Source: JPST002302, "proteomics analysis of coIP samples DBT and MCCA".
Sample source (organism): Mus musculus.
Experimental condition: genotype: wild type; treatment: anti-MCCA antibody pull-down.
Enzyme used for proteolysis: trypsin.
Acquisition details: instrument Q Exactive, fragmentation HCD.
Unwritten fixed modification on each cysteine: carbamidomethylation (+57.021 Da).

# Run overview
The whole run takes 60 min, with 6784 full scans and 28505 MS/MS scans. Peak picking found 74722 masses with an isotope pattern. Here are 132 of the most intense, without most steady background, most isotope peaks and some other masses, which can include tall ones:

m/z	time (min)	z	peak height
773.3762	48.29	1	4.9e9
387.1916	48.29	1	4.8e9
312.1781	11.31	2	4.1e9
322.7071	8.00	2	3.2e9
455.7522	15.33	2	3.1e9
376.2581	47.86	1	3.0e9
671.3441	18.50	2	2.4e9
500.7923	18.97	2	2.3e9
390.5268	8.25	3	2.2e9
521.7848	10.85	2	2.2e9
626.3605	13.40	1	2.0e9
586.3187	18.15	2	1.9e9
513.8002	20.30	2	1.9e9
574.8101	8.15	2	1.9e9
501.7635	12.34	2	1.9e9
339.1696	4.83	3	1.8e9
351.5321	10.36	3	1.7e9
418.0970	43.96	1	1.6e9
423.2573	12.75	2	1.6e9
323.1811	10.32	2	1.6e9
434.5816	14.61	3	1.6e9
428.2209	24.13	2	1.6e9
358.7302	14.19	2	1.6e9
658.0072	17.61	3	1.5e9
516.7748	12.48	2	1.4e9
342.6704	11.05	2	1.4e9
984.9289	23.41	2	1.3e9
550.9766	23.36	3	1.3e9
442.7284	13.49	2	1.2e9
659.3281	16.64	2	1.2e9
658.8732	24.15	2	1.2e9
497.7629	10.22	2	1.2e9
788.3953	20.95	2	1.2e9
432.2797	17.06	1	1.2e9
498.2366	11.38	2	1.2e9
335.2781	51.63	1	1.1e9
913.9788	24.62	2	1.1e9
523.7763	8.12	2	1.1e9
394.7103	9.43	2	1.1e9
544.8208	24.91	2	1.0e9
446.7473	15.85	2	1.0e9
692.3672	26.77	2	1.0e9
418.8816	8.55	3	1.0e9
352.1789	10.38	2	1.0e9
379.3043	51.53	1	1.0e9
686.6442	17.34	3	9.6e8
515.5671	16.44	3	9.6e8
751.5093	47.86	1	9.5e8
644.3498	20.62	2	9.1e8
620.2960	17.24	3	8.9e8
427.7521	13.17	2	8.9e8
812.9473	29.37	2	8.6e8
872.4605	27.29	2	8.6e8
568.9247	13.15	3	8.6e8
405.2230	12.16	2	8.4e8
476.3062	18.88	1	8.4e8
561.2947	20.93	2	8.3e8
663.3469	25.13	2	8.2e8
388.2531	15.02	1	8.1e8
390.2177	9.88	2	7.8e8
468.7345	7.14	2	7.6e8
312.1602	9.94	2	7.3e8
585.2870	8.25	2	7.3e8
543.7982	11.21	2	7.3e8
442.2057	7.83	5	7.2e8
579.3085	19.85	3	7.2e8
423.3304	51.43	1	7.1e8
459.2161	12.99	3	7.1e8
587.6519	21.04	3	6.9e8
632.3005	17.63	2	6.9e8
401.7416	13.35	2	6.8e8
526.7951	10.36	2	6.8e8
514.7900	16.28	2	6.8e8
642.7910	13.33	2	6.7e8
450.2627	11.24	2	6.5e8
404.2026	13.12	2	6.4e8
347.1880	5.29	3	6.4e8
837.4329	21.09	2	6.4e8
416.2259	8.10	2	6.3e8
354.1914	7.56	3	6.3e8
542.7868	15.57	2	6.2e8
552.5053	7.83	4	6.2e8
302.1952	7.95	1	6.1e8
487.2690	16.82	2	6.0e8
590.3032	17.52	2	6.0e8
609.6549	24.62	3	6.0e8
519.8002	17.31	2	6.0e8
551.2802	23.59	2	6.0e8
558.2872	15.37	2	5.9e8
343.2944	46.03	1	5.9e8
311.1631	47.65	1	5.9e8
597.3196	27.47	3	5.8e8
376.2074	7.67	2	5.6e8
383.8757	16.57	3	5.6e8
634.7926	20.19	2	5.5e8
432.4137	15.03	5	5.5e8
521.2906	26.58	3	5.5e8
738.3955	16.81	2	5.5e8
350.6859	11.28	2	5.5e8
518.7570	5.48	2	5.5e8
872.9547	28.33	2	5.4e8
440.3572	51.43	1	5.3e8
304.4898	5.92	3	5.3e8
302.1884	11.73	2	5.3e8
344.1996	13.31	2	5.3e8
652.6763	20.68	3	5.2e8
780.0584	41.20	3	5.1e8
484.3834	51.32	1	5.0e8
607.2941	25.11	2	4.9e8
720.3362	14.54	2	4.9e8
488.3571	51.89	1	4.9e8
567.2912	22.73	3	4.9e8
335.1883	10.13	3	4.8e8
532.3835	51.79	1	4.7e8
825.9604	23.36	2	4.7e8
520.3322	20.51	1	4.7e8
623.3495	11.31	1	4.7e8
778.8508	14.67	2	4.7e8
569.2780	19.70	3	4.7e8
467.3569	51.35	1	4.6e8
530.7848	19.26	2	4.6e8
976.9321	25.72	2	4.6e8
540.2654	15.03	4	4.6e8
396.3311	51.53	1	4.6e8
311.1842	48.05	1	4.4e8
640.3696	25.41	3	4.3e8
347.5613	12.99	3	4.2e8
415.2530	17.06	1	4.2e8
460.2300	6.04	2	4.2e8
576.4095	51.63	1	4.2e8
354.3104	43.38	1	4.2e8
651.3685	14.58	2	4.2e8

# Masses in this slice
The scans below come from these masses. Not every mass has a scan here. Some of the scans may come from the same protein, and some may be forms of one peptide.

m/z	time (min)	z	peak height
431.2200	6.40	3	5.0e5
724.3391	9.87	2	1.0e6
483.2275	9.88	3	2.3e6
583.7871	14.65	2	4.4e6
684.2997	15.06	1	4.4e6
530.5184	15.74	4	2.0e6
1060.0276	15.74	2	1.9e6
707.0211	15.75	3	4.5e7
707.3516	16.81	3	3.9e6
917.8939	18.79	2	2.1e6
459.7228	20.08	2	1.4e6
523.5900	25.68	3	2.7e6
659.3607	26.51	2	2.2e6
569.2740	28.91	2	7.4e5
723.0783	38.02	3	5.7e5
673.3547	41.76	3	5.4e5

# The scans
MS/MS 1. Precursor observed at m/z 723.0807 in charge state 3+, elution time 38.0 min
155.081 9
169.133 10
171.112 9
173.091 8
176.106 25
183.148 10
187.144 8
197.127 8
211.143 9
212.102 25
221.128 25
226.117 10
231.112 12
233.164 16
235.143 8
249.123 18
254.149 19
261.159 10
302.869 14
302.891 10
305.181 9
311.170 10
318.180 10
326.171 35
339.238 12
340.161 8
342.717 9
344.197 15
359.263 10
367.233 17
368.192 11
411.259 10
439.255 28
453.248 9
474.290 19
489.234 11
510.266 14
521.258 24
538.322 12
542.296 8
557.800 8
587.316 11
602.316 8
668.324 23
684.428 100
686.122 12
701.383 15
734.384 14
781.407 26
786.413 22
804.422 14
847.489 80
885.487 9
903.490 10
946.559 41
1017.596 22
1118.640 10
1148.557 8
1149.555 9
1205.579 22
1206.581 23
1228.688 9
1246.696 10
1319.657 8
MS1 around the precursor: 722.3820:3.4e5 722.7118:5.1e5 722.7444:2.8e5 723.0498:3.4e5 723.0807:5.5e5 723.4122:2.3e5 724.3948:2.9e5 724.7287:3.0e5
Possible sequences: none found

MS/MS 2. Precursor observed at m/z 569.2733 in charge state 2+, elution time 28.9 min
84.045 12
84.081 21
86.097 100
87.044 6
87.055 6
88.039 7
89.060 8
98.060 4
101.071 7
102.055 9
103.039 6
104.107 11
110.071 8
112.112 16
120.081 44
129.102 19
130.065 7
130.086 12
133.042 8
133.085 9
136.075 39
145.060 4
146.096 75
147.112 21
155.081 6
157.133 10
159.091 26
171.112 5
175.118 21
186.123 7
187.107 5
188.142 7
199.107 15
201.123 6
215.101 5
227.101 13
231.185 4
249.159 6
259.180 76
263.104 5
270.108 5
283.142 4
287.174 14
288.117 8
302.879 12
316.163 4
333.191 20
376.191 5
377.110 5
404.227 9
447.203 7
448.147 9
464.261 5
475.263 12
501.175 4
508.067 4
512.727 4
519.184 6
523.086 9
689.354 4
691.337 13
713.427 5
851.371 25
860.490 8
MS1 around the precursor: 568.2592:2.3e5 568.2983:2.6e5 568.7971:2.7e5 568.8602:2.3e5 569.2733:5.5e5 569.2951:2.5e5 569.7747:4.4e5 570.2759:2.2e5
Possible sequences:
1) (+26)-IFCSEAAWK [85%]
Ion assignments:
m/z 84.045: Imm-E-H2O
m/z 84.081: Imm-K-NH3
m/z 86.097: Imm-L/I
m/z 102.055: Imm-E
m/z 112.112: a1
m/z 120.081: Imm-F
m/z 129.102: y1-H2O
m/z 130.086: y1-NH3
m/z 133.042: Imm-C(cam)
m/z 147.112: y1
m/z 159.091: Imm-W
m/z 259.180: a2
m/z 270.108: internal SEA-H2O
m/z 287.174: b2
m/z 288.117: internal SEA
m/z 316.163: y2-NH3
m/z 333.191: y2
m/z 377.110: internal CSE
m/z 404.227: y3
m/z 447.203: b3
m/z 448.147: internal CSEA
m/z 475.263: y4
m/z 691.337: y6
m/z 851.371: y7

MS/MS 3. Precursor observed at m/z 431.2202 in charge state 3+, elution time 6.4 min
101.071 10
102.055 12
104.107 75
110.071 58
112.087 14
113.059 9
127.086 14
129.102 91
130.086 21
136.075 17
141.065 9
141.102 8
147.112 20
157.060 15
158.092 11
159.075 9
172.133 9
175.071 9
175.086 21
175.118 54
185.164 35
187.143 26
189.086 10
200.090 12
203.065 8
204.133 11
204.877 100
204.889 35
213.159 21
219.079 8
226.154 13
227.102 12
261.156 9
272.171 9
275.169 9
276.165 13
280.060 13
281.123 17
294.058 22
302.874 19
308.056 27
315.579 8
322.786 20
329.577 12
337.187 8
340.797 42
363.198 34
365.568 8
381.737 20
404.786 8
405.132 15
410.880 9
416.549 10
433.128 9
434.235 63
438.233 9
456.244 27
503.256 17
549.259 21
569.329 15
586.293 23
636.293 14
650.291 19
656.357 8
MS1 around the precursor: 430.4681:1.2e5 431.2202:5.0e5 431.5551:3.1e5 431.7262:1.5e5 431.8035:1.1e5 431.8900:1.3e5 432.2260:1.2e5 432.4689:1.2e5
Possible sequences:
1) KPETLSSDASTR [99%]
Ion assignments:
m/z 102.055: Imm-E
m/z 112.087: Imm-R-NH3
m/z 158.092: y1-NH3
m/z 175.118: y1
m/z 226.154: b2
m/z 276.165: y2
m/z 337.187: b3-H2O
m/z 363.198: y3
m/z 434.235: y4
m/z 438.233: b4-H2O
m/z 456.244: b4
m/z 549.259: y5
m/z 569.329: b5
m/z 636.293: y6
m/z 656.357: b6

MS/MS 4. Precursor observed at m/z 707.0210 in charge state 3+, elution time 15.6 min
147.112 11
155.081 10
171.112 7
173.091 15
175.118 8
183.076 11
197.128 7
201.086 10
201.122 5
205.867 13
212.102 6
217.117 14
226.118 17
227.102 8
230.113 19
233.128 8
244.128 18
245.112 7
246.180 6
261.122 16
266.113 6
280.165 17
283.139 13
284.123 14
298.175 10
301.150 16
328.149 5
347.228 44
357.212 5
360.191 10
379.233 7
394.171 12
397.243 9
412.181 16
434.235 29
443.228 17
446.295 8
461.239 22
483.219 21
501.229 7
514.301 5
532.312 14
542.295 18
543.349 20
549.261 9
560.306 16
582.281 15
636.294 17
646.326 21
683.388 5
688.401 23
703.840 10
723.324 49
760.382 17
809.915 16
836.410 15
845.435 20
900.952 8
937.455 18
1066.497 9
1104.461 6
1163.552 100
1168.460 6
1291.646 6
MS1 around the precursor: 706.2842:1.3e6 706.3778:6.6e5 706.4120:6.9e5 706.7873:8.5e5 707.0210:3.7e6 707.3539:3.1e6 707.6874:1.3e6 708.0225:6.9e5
Relative to scan 3, this peptide measures about 827.40 Da heavier. Recurring here: that scan's y1, y4, y5 and y6.
Possible sequences:
1) EATQAVLDKPETLSSDASTR [99%]
Ion assignments:
m/z 171.112: internal AV
m/z 173.091: a2
m/z 175.118: y1
m/z 183.076: b2-H2O
m/z 201.086: b2
m/z 201.122: internal LS
m/z 212.102: internal TQ-H2O
m/z 227.102: internal PE
m/z 230.113: internal TQ
m/z 244.128: internal DK
m/z 283.139: internal ATQ-H2O
m/z 284.123: b3-H2O
m/z 301.150: internal ATQ
m/z 328.149: internal PET
m/z 357.212: internal LDK
m/z 412.181: b4-H2O
m/z 434.235: y4
m/z 483.219: b5-H2O
m/z 501.229: b5
m/z 549.261: y5
m/z 582.281: y11 2+
m/z 636.294: y6
m/z 646.326: y12 2+
m/z 703.840: y13 2+
m/z 723.324: y7
m/z 760.382: y14 2+
m/z 809.915: y15 2+
m/z 836.410: y8
m/z 845.435: y16 2+
m/z 900.952: y17-NH3 2+
m/z 937.455: y9
m/z 1066.497: y10
m/z 1163.552: y11
m/z 1291.646: y12

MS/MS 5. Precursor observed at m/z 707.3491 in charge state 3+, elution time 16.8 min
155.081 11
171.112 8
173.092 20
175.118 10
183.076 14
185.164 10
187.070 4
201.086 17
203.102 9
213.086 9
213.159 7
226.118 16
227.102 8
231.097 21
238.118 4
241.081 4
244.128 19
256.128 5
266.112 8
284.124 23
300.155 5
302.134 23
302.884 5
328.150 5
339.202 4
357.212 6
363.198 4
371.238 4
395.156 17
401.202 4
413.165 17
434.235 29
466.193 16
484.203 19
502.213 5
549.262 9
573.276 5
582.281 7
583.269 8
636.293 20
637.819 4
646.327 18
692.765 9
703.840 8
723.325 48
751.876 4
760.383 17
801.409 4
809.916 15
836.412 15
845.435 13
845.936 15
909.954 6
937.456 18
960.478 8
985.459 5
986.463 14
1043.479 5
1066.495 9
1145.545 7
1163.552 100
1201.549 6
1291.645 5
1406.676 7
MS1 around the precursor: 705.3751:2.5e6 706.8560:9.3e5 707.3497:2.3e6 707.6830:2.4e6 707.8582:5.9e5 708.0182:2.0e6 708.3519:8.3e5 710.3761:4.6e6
Relative to scan 4, the neutral mass is about 0.98 Da heavier. Recurring here: scan 4's y11, y11 2+, y12, y12 2+, y13 2+, y14 2+, y15 2+ and y16 2+. Shifted by that mass: that scan's b5 to 502.213.
Possible sequences:
1) EATQ(deam)AVLDKPETLSSDASTR [99%]
Ion assignments:
m/z 171.112: internal AV
m/z 173.092: a2
m/z 175.118: y1
m/z 183.076: b2-H2O
m/z 185.164: internal VL-CO
m/z 187.070: internal DA
m/z 201.086: b2
m/z 203.102: internal TQ(deam)-CO
m/z 213.086: internal TQ(deam)-H2O
m/z 213.159: internal VL
m/z 227.102: internal PE
m/z 231.097: internal TQ(deam)
m/z 244.128: internal DK
m/z 284.124: b3-H2O
m/z 300.155: internal Q(deam)AV
m/z 302.134: b3
m/z 328.150: internal PET
m/z 357.212: internal LDK
m/z 363.198: y3
m/z 401.202: internal TQ(deam)AV
m/z 413.165: b4-H2O
m/z 434.235: y4
m/z 484.203: b5-H2O
m/z 502.213: b5
m/z 549.262: y5
m/z 573.276: y11-H2O 2+
m/z 582.281: y11 2+
m/z 583.269: b6-H2O
m/z 636.293: y6
m/z 637.819: y12-NH3 2+
m/z 646.327: y12 2+
m/z 703.840: y13 2+
m/z 723.325: y7
m/z 751.876: y14-NH3 2+
m/z 760.383: y14 2+
m/z 801.409: y15-NH3 2+
m/z 809.916: y15 2+
m/z 836.412: y8
m/z 845.435: y16 2+
m/z 845.936: y16 2+ iso1
m/z 909.954: y17 2+
m/z 937.456: y9
m/z 960.478: y18 2+
m/z 1066.495: y10
m/z 1145.545: y11-H2O
m/z 1163.552: y11
m/z 1291.645: y12
m/z 1406.676: y13

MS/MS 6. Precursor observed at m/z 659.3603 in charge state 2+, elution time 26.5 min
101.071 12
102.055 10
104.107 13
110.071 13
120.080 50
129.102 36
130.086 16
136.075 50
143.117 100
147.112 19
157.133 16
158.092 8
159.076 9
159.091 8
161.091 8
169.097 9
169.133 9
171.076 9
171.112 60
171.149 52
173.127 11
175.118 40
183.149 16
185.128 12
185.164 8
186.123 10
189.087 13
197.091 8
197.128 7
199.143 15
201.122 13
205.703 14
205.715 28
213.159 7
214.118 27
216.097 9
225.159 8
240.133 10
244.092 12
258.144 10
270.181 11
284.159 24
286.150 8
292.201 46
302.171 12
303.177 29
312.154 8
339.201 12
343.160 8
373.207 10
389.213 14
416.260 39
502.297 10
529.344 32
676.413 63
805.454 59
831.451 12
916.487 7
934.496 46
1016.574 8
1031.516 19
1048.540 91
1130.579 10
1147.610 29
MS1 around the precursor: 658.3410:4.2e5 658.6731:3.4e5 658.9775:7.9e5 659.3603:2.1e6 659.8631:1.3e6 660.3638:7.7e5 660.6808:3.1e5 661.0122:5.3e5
Possible sequences:
1) GIVNEQ(deam)FLLQR [99%]
Ion assignments:
m/z 101.071: Imm-Q
m/z 102.055: Imm-E
m/z 120.080: Imm-F
m/z 143.117: a2
m/z 158.092: y1-NH3
m/z 171.112: b2
m/z 175.118: y1
m/z 185.164: internal IV-CO
m/z 186.123: internal VN-CO
m/z 213.159: internal IV
m/z 214.118: internal VN
m/z 216.097: internal NE-CO
m/z 244.092: internal NE
m/z 270.181: b3
m/z 286.150: y2-NH3
m/z 303.177: y2
m/z 343.160: internal VNE
m/z 416.260: y3
m/z 502.297: internal FLLQ
m/z 529.344: y4
m/z 676.413: y5
m/z 805.454: y6
m/z 916.487: y7-H2O
m/z 934.496: y7
m/z 1031.516: y8-NH3
m/z 1048.540: y8
m/z 1130.579: y9-NH3
m/z 1147.610: y9

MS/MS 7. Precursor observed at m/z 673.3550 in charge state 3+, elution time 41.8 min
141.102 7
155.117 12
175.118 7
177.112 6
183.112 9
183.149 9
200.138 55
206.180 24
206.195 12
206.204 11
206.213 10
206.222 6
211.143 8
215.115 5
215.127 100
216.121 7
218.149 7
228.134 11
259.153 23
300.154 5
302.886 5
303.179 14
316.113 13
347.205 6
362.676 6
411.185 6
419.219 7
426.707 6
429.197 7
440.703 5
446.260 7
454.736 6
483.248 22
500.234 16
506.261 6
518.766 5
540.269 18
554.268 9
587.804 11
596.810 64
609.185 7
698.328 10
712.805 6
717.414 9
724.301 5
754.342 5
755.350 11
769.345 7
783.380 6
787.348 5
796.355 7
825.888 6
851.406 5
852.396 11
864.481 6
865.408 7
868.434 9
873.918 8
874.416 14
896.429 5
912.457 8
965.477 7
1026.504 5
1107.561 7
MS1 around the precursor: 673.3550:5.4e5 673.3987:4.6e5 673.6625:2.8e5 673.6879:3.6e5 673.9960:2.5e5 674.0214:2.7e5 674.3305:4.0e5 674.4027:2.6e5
Possible sequences:
1) (ac)-SGELAVQALDQFATVVEAK [40%]
Ion assignments:
m/z 200.138: y2-H2O
m/z 218.149: y2
m/z 316.113: b3
m/z 411.185: b4-H2O
m/z 429.197: b4
m/z 446.260: y4
m/z 500.234: b5
m/z 717.414: y7
m/z 864.481: y8
m/z 1026.504: b10
m/z 1107.561: y10

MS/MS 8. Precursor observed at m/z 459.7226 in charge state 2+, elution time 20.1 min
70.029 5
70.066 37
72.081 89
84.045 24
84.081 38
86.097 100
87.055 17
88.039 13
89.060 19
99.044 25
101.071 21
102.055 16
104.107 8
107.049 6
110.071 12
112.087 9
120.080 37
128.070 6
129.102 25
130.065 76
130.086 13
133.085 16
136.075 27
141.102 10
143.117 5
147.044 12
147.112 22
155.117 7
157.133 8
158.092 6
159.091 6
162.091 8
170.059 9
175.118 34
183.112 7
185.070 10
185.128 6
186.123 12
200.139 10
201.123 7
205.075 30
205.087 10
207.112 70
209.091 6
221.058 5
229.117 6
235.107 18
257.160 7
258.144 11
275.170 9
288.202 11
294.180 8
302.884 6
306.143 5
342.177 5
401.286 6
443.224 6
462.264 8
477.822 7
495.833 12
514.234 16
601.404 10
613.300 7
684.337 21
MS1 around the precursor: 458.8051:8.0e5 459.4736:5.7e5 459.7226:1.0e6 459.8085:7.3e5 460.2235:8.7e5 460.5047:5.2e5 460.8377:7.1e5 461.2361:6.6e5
Possible sequences:
1) SFAVGM(diox)FK [75%]
Ion assignments:
m/z 72.081: Imm-V
m/z 84.081: Imm-K-NH3
m/z 120.080: Imm-F
m/z 129.102: y1-H2O
m/z 130.086: y1-NH3
m/z 147.112: y1
m/z 207.112: a2
m/z 235.107: b2
m/z 294.180: y2
m/z 306.143: b3
m/z 514.234: y4
m/z 613.300: y5
m/z 684.337: y6

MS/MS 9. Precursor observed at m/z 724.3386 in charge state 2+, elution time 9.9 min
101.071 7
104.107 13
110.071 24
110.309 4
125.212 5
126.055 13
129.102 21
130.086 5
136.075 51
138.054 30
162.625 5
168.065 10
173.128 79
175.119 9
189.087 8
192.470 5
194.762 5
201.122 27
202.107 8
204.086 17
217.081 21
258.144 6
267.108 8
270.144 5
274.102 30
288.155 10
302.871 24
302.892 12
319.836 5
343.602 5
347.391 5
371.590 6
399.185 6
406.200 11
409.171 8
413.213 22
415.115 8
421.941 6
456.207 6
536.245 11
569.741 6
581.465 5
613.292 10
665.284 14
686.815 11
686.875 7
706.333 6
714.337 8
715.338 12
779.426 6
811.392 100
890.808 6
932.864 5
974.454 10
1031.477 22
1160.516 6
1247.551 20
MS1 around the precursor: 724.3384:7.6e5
Possible sequences:
1) SLSEGYPTAQ(deam)HEK [98%]
Ion assignments:
m/z 110.071: Imm-H
m/z 129.102: y1-H2O
m/z 130.086: y1-NH3
m/z 136.075: Imm-Y
m/z 173.128: a2
m/z 189.087: internal SE-CO
m/z 201.122: b2
m/z 217.081: internal SE
m/z 258.144: y2-H2O
m/z 267.108: internal Q(deam)H
m/z 270.144: b3-H2O
m/z 274.102: internal SEG
m/z 288.155: b3
m/z 399.185: b4-H2O
m/z 406.200: y7 2+
m/z 413.213: y3
m/z 456.207: b5-H2O
m/z 536.245: internal PTAQ(deam)H
m/z 613.292: y5
m/z 665.284: internal PTAQ(deam)HE
m/z 714.337: y6
m/z 715.338: precursor-H2O 2+
m/z 811.392: y7
m/z 974.454: y8
m/z 1031.477: y9
m/z 1160.516: y10
m/z 1247.551: y11

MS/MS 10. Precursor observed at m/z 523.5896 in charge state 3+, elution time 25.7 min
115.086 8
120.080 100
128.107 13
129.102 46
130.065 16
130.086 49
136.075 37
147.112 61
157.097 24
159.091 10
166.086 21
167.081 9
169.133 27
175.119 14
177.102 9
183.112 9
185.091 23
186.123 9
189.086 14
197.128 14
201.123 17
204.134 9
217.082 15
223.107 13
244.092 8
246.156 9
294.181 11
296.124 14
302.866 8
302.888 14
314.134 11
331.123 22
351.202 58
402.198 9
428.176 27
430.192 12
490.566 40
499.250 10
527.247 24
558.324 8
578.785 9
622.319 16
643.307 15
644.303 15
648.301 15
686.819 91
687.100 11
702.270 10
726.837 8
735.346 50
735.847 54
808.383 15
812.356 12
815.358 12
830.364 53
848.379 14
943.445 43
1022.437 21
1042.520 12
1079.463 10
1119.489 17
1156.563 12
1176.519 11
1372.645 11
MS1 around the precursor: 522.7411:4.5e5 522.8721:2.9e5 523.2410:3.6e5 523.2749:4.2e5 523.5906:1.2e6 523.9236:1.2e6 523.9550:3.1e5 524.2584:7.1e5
Possible sequences:
1) VPSENVLGEVGDGFK + a sodium ion in place of a proton (+21.982 Da) (site open) [90%]
Ion assignments:
m/z 120.080: Imm-F
m/z 129.102: y1-H2O
m/z 130.086: y1-NH3
m/z 147.112: y1
m/z 157.097: internal VG
m/z 167.081: internal PS-H2O
m/z 169.133: a2
m/z 185.091: internal PS
m/z 189.086: internal SE-CO
m/z 197.128: b2
m/z 217.082: internal SE
m/z 244.092: internal EN
m/z 294.181: y2
m/z 296.124: internal PSE-H2O
m/z 314.134: internal PSE
m/z 331.123: internal SEN
m/z 351.202: y3
m/z 428.176: internal PSEN
m/z 430.192: internal SENV
m/z 490.566: y14 3+
m/z 499.250: a5
m/z 527.247: b5
m/z 578.785: y11 2+
m/z 643.307: y12 2+
m/z 644.303: y6
m/z 686.819: y13 2+
m/z 726.837: y14-NH3 2+
m/z 735.346: y14 2+
m/z 735.847: y14 2+ iso1
m/z 812.356: y8-H2O
m/z 830.364: y8
m/z 943.445: y9
m/z 1042.520: y10
m/z 1156.563: y11
m/z 1372.645: y13

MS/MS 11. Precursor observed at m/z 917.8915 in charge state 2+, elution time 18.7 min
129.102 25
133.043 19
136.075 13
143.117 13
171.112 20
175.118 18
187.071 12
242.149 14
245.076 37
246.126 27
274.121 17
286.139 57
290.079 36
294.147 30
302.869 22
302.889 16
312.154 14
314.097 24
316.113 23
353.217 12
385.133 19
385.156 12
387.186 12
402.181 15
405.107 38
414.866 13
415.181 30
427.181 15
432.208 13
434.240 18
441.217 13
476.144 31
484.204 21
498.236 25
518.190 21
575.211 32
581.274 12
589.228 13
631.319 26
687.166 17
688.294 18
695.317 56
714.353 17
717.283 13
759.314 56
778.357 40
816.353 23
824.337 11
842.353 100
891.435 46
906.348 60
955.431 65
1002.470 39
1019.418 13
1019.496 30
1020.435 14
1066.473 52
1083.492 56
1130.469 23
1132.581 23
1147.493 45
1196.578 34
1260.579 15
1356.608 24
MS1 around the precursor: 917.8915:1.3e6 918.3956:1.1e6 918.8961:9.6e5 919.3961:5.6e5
Possible sequences:
1) VADECIQIM(diox)GGMGFM(ox)K [50%]
2) VADECIQIMGGM(diox)GFM(ox)K [35%]
Ion assignments for the first candidate:
m/z 129.102: y1-H2O
m/z 133.043: Imm-C(cam)
m/z 143.117: a2
m/z 171.112: b2
m/z 286.139: b3
m/z 294.147: y2
m/z 316.113: internal ADE
m/z 387.186: a4
m/z 402.181: internal CIQ
m/z 405.107: internal DEC
m/z 415.181: b4
m/z 434.240: y4-CH4SO
m/z 441.217: y3
m/z 476.144: internal ADEC
m/z 498.236: y4
m/z 518.190: internal DECI
m/z 575.211: b5
m/z 688.294: b6
m/z 816.353: b7
m/z 842.353: y8-CH4SO
m/z 906.348: y8
m/z 955.431: y9-CH4SO
m/z 1083.492: y10-CH4SO
m/z 1130.469: y10-NH3
m/z 1147.493: y10
m/z 1196.578: y11-CH4SO
m/z 1260.579: y11
m/z 1356.608: y12-CH4SO

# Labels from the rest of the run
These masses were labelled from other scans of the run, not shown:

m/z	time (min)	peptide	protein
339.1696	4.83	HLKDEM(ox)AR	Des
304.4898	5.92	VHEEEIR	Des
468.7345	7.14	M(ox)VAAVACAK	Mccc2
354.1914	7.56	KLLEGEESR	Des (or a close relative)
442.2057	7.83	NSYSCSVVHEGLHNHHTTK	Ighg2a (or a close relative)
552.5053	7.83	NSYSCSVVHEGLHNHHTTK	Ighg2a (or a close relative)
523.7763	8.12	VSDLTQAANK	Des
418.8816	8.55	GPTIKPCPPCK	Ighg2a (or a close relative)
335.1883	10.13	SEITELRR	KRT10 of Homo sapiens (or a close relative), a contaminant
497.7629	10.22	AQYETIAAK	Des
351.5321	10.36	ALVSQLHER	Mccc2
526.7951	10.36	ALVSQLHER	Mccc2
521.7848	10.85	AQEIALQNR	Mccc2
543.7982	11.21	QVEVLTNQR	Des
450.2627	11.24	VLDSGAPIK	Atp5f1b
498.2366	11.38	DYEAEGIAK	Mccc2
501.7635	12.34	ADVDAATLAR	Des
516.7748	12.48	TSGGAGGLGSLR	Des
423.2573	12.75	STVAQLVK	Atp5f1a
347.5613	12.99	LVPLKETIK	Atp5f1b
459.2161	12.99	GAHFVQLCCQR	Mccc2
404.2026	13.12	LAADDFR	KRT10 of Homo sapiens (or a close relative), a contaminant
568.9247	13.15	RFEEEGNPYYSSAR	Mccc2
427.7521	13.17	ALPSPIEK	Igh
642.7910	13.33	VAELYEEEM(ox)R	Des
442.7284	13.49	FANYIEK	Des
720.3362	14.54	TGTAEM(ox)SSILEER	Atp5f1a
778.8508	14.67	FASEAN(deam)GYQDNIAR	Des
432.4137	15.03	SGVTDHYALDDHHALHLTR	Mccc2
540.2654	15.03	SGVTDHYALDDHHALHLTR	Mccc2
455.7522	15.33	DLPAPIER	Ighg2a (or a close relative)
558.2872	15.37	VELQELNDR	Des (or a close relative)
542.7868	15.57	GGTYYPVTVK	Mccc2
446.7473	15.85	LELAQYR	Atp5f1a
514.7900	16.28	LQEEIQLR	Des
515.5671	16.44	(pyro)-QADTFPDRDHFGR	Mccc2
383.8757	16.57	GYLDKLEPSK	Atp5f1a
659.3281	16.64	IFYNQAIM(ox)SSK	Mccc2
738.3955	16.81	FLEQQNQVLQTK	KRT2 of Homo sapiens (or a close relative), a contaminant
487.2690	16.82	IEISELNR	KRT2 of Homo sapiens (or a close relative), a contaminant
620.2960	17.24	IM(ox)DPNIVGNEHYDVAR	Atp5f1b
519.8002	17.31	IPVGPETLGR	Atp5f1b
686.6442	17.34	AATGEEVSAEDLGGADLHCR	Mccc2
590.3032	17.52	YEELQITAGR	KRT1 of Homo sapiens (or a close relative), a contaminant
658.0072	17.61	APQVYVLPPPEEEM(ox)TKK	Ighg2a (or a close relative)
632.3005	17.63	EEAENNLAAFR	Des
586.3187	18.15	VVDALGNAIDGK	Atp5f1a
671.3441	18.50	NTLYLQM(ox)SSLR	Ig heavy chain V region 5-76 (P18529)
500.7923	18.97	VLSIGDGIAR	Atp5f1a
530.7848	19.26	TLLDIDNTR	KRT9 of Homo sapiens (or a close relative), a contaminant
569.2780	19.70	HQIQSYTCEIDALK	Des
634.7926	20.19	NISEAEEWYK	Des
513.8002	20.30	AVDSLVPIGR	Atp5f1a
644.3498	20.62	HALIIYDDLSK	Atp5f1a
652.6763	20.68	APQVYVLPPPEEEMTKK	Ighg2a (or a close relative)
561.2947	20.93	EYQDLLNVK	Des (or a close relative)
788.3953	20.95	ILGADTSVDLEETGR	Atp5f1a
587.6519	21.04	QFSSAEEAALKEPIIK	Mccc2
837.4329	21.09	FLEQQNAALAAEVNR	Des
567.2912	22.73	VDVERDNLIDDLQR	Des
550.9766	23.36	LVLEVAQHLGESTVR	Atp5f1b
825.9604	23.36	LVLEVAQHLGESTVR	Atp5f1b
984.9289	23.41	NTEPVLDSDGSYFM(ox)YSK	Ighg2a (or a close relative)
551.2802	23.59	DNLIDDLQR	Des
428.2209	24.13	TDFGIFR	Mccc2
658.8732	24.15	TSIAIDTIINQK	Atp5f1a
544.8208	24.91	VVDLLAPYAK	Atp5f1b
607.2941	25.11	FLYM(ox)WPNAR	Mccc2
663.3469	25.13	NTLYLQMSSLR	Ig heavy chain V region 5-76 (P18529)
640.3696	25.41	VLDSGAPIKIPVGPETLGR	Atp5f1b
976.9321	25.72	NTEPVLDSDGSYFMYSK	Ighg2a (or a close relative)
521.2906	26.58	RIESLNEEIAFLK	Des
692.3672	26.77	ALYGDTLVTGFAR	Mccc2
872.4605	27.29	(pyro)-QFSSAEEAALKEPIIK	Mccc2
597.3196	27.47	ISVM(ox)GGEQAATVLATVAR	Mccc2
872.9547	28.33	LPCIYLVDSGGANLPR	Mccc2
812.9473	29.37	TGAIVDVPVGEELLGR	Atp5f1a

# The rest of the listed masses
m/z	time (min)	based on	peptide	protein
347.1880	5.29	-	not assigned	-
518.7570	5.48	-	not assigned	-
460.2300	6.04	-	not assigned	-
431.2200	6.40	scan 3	KPETLSSDASTR	Acadvl
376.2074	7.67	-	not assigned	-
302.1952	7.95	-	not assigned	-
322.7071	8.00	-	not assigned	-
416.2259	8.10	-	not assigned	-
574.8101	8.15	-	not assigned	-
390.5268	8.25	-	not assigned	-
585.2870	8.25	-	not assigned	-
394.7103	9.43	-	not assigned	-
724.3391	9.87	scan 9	SLSEGYPTAQ(deam)HEK	Acadvl
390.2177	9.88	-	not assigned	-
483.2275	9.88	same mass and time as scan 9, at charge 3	SLSEGYPTAQ(deam)HEK	Acadvl
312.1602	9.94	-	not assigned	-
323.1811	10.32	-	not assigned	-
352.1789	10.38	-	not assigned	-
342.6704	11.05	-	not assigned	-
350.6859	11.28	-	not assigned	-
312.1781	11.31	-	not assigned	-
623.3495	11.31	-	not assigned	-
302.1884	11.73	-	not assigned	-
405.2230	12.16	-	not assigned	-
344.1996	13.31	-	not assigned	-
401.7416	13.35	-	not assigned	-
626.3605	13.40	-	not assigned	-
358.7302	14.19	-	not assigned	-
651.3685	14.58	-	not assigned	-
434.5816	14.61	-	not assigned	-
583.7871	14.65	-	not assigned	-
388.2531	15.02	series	probably an ethoxylated polymer, in a series with steps of C2H4O	-
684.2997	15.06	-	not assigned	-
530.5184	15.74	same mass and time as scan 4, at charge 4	EATQAVLDKPETLSSDASTR	Acadvl
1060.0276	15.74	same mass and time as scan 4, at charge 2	EATQAVLDKPETLSSDASTR	Acadvl
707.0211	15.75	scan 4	EATQAVLDKPETLSSDASTR	Acadvl
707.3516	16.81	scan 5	EATQ(deam)AVLDKPETLSSDASTR	Acadvl
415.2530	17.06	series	probably an ethoxylated polymer, in a series with steps of C2H4O	-
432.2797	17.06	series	probably an ethoxylated polymer, in a series with steps of C2H4O	-
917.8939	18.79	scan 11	VADECIQIM(diox)GGMGFM(ox)K (site uncertain)	Acadvl
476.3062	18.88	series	probably an ethoxylated polymer, in a series with steps of C2H4O	-
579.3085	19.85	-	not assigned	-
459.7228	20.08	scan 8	SFAVGM(diox)FK (uncertain)	Acadvl, if the peptide is right
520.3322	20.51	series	probably an ethoxylated polymer, in a series with steps of C2H4O	-
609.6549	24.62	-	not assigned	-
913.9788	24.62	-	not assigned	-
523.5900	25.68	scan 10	VPSENVLGEVGDGFK plus a sodium ion in place of a proton (+21.982 Da), site not determined	Acadvl
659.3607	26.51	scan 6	GIVNEQ(deam)FLLQR	Acadvl
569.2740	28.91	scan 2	(+26)-IFCSEAAWK	Acadvl
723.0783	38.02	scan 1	not assigned	-
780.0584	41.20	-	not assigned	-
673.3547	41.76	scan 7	(ac)-SGELAVQALDQFATVVEAK (only a guess)	Acadvl, if the peptide is right
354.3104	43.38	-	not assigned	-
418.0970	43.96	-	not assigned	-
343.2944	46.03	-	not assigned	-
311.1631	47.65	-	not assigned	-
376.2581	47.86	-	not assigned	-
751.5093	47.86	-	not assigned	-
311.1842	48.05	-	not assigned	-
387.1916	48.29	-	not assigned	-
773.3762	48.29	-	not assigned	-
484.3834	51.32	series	probably an ethoxylated polymer, in a series with steps of C2H4O	-
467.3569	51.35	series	probably an ethoxylated polymer, in a series with steps of C2H4O	-
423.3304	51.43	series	probably an ethoxylated polymer, in a series with steps of C2H4O	-
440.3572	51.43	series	probably an ethoxylated polymer, in a series with steps of C2H4O	-
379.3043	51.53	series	probably an ethoxylated polymer, in a series with steps of C2H4O	-
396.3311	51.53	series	probably an ethoxylated polymer, in a series with steps of C2H4O	-
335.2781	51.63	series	probably an ethoxylated polymer, in a series with steps of C2H4O	-
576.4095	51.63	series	probably an ethoxylated polymer, in a series with steps of C2H4O	-
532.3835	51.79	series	probably an ethoxylated polymer, in a series with steps of C2H4O	-
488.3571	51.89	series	probably an ethoxylated polymer, in a series with steps of C2H4O	-

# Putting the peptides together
- Scans 2, 3, 4, 5, 6, 9, 10 and 11: 7 peptides of Very long-chain specific acyl-CoA dehydrogenase, mitochondrial (Acadvl, P50544). These scans cover residues 44-63, 318-332, 421-445, 558-568 and 589-601 of its 656 residues. Scans 7 and 8 may belong here too.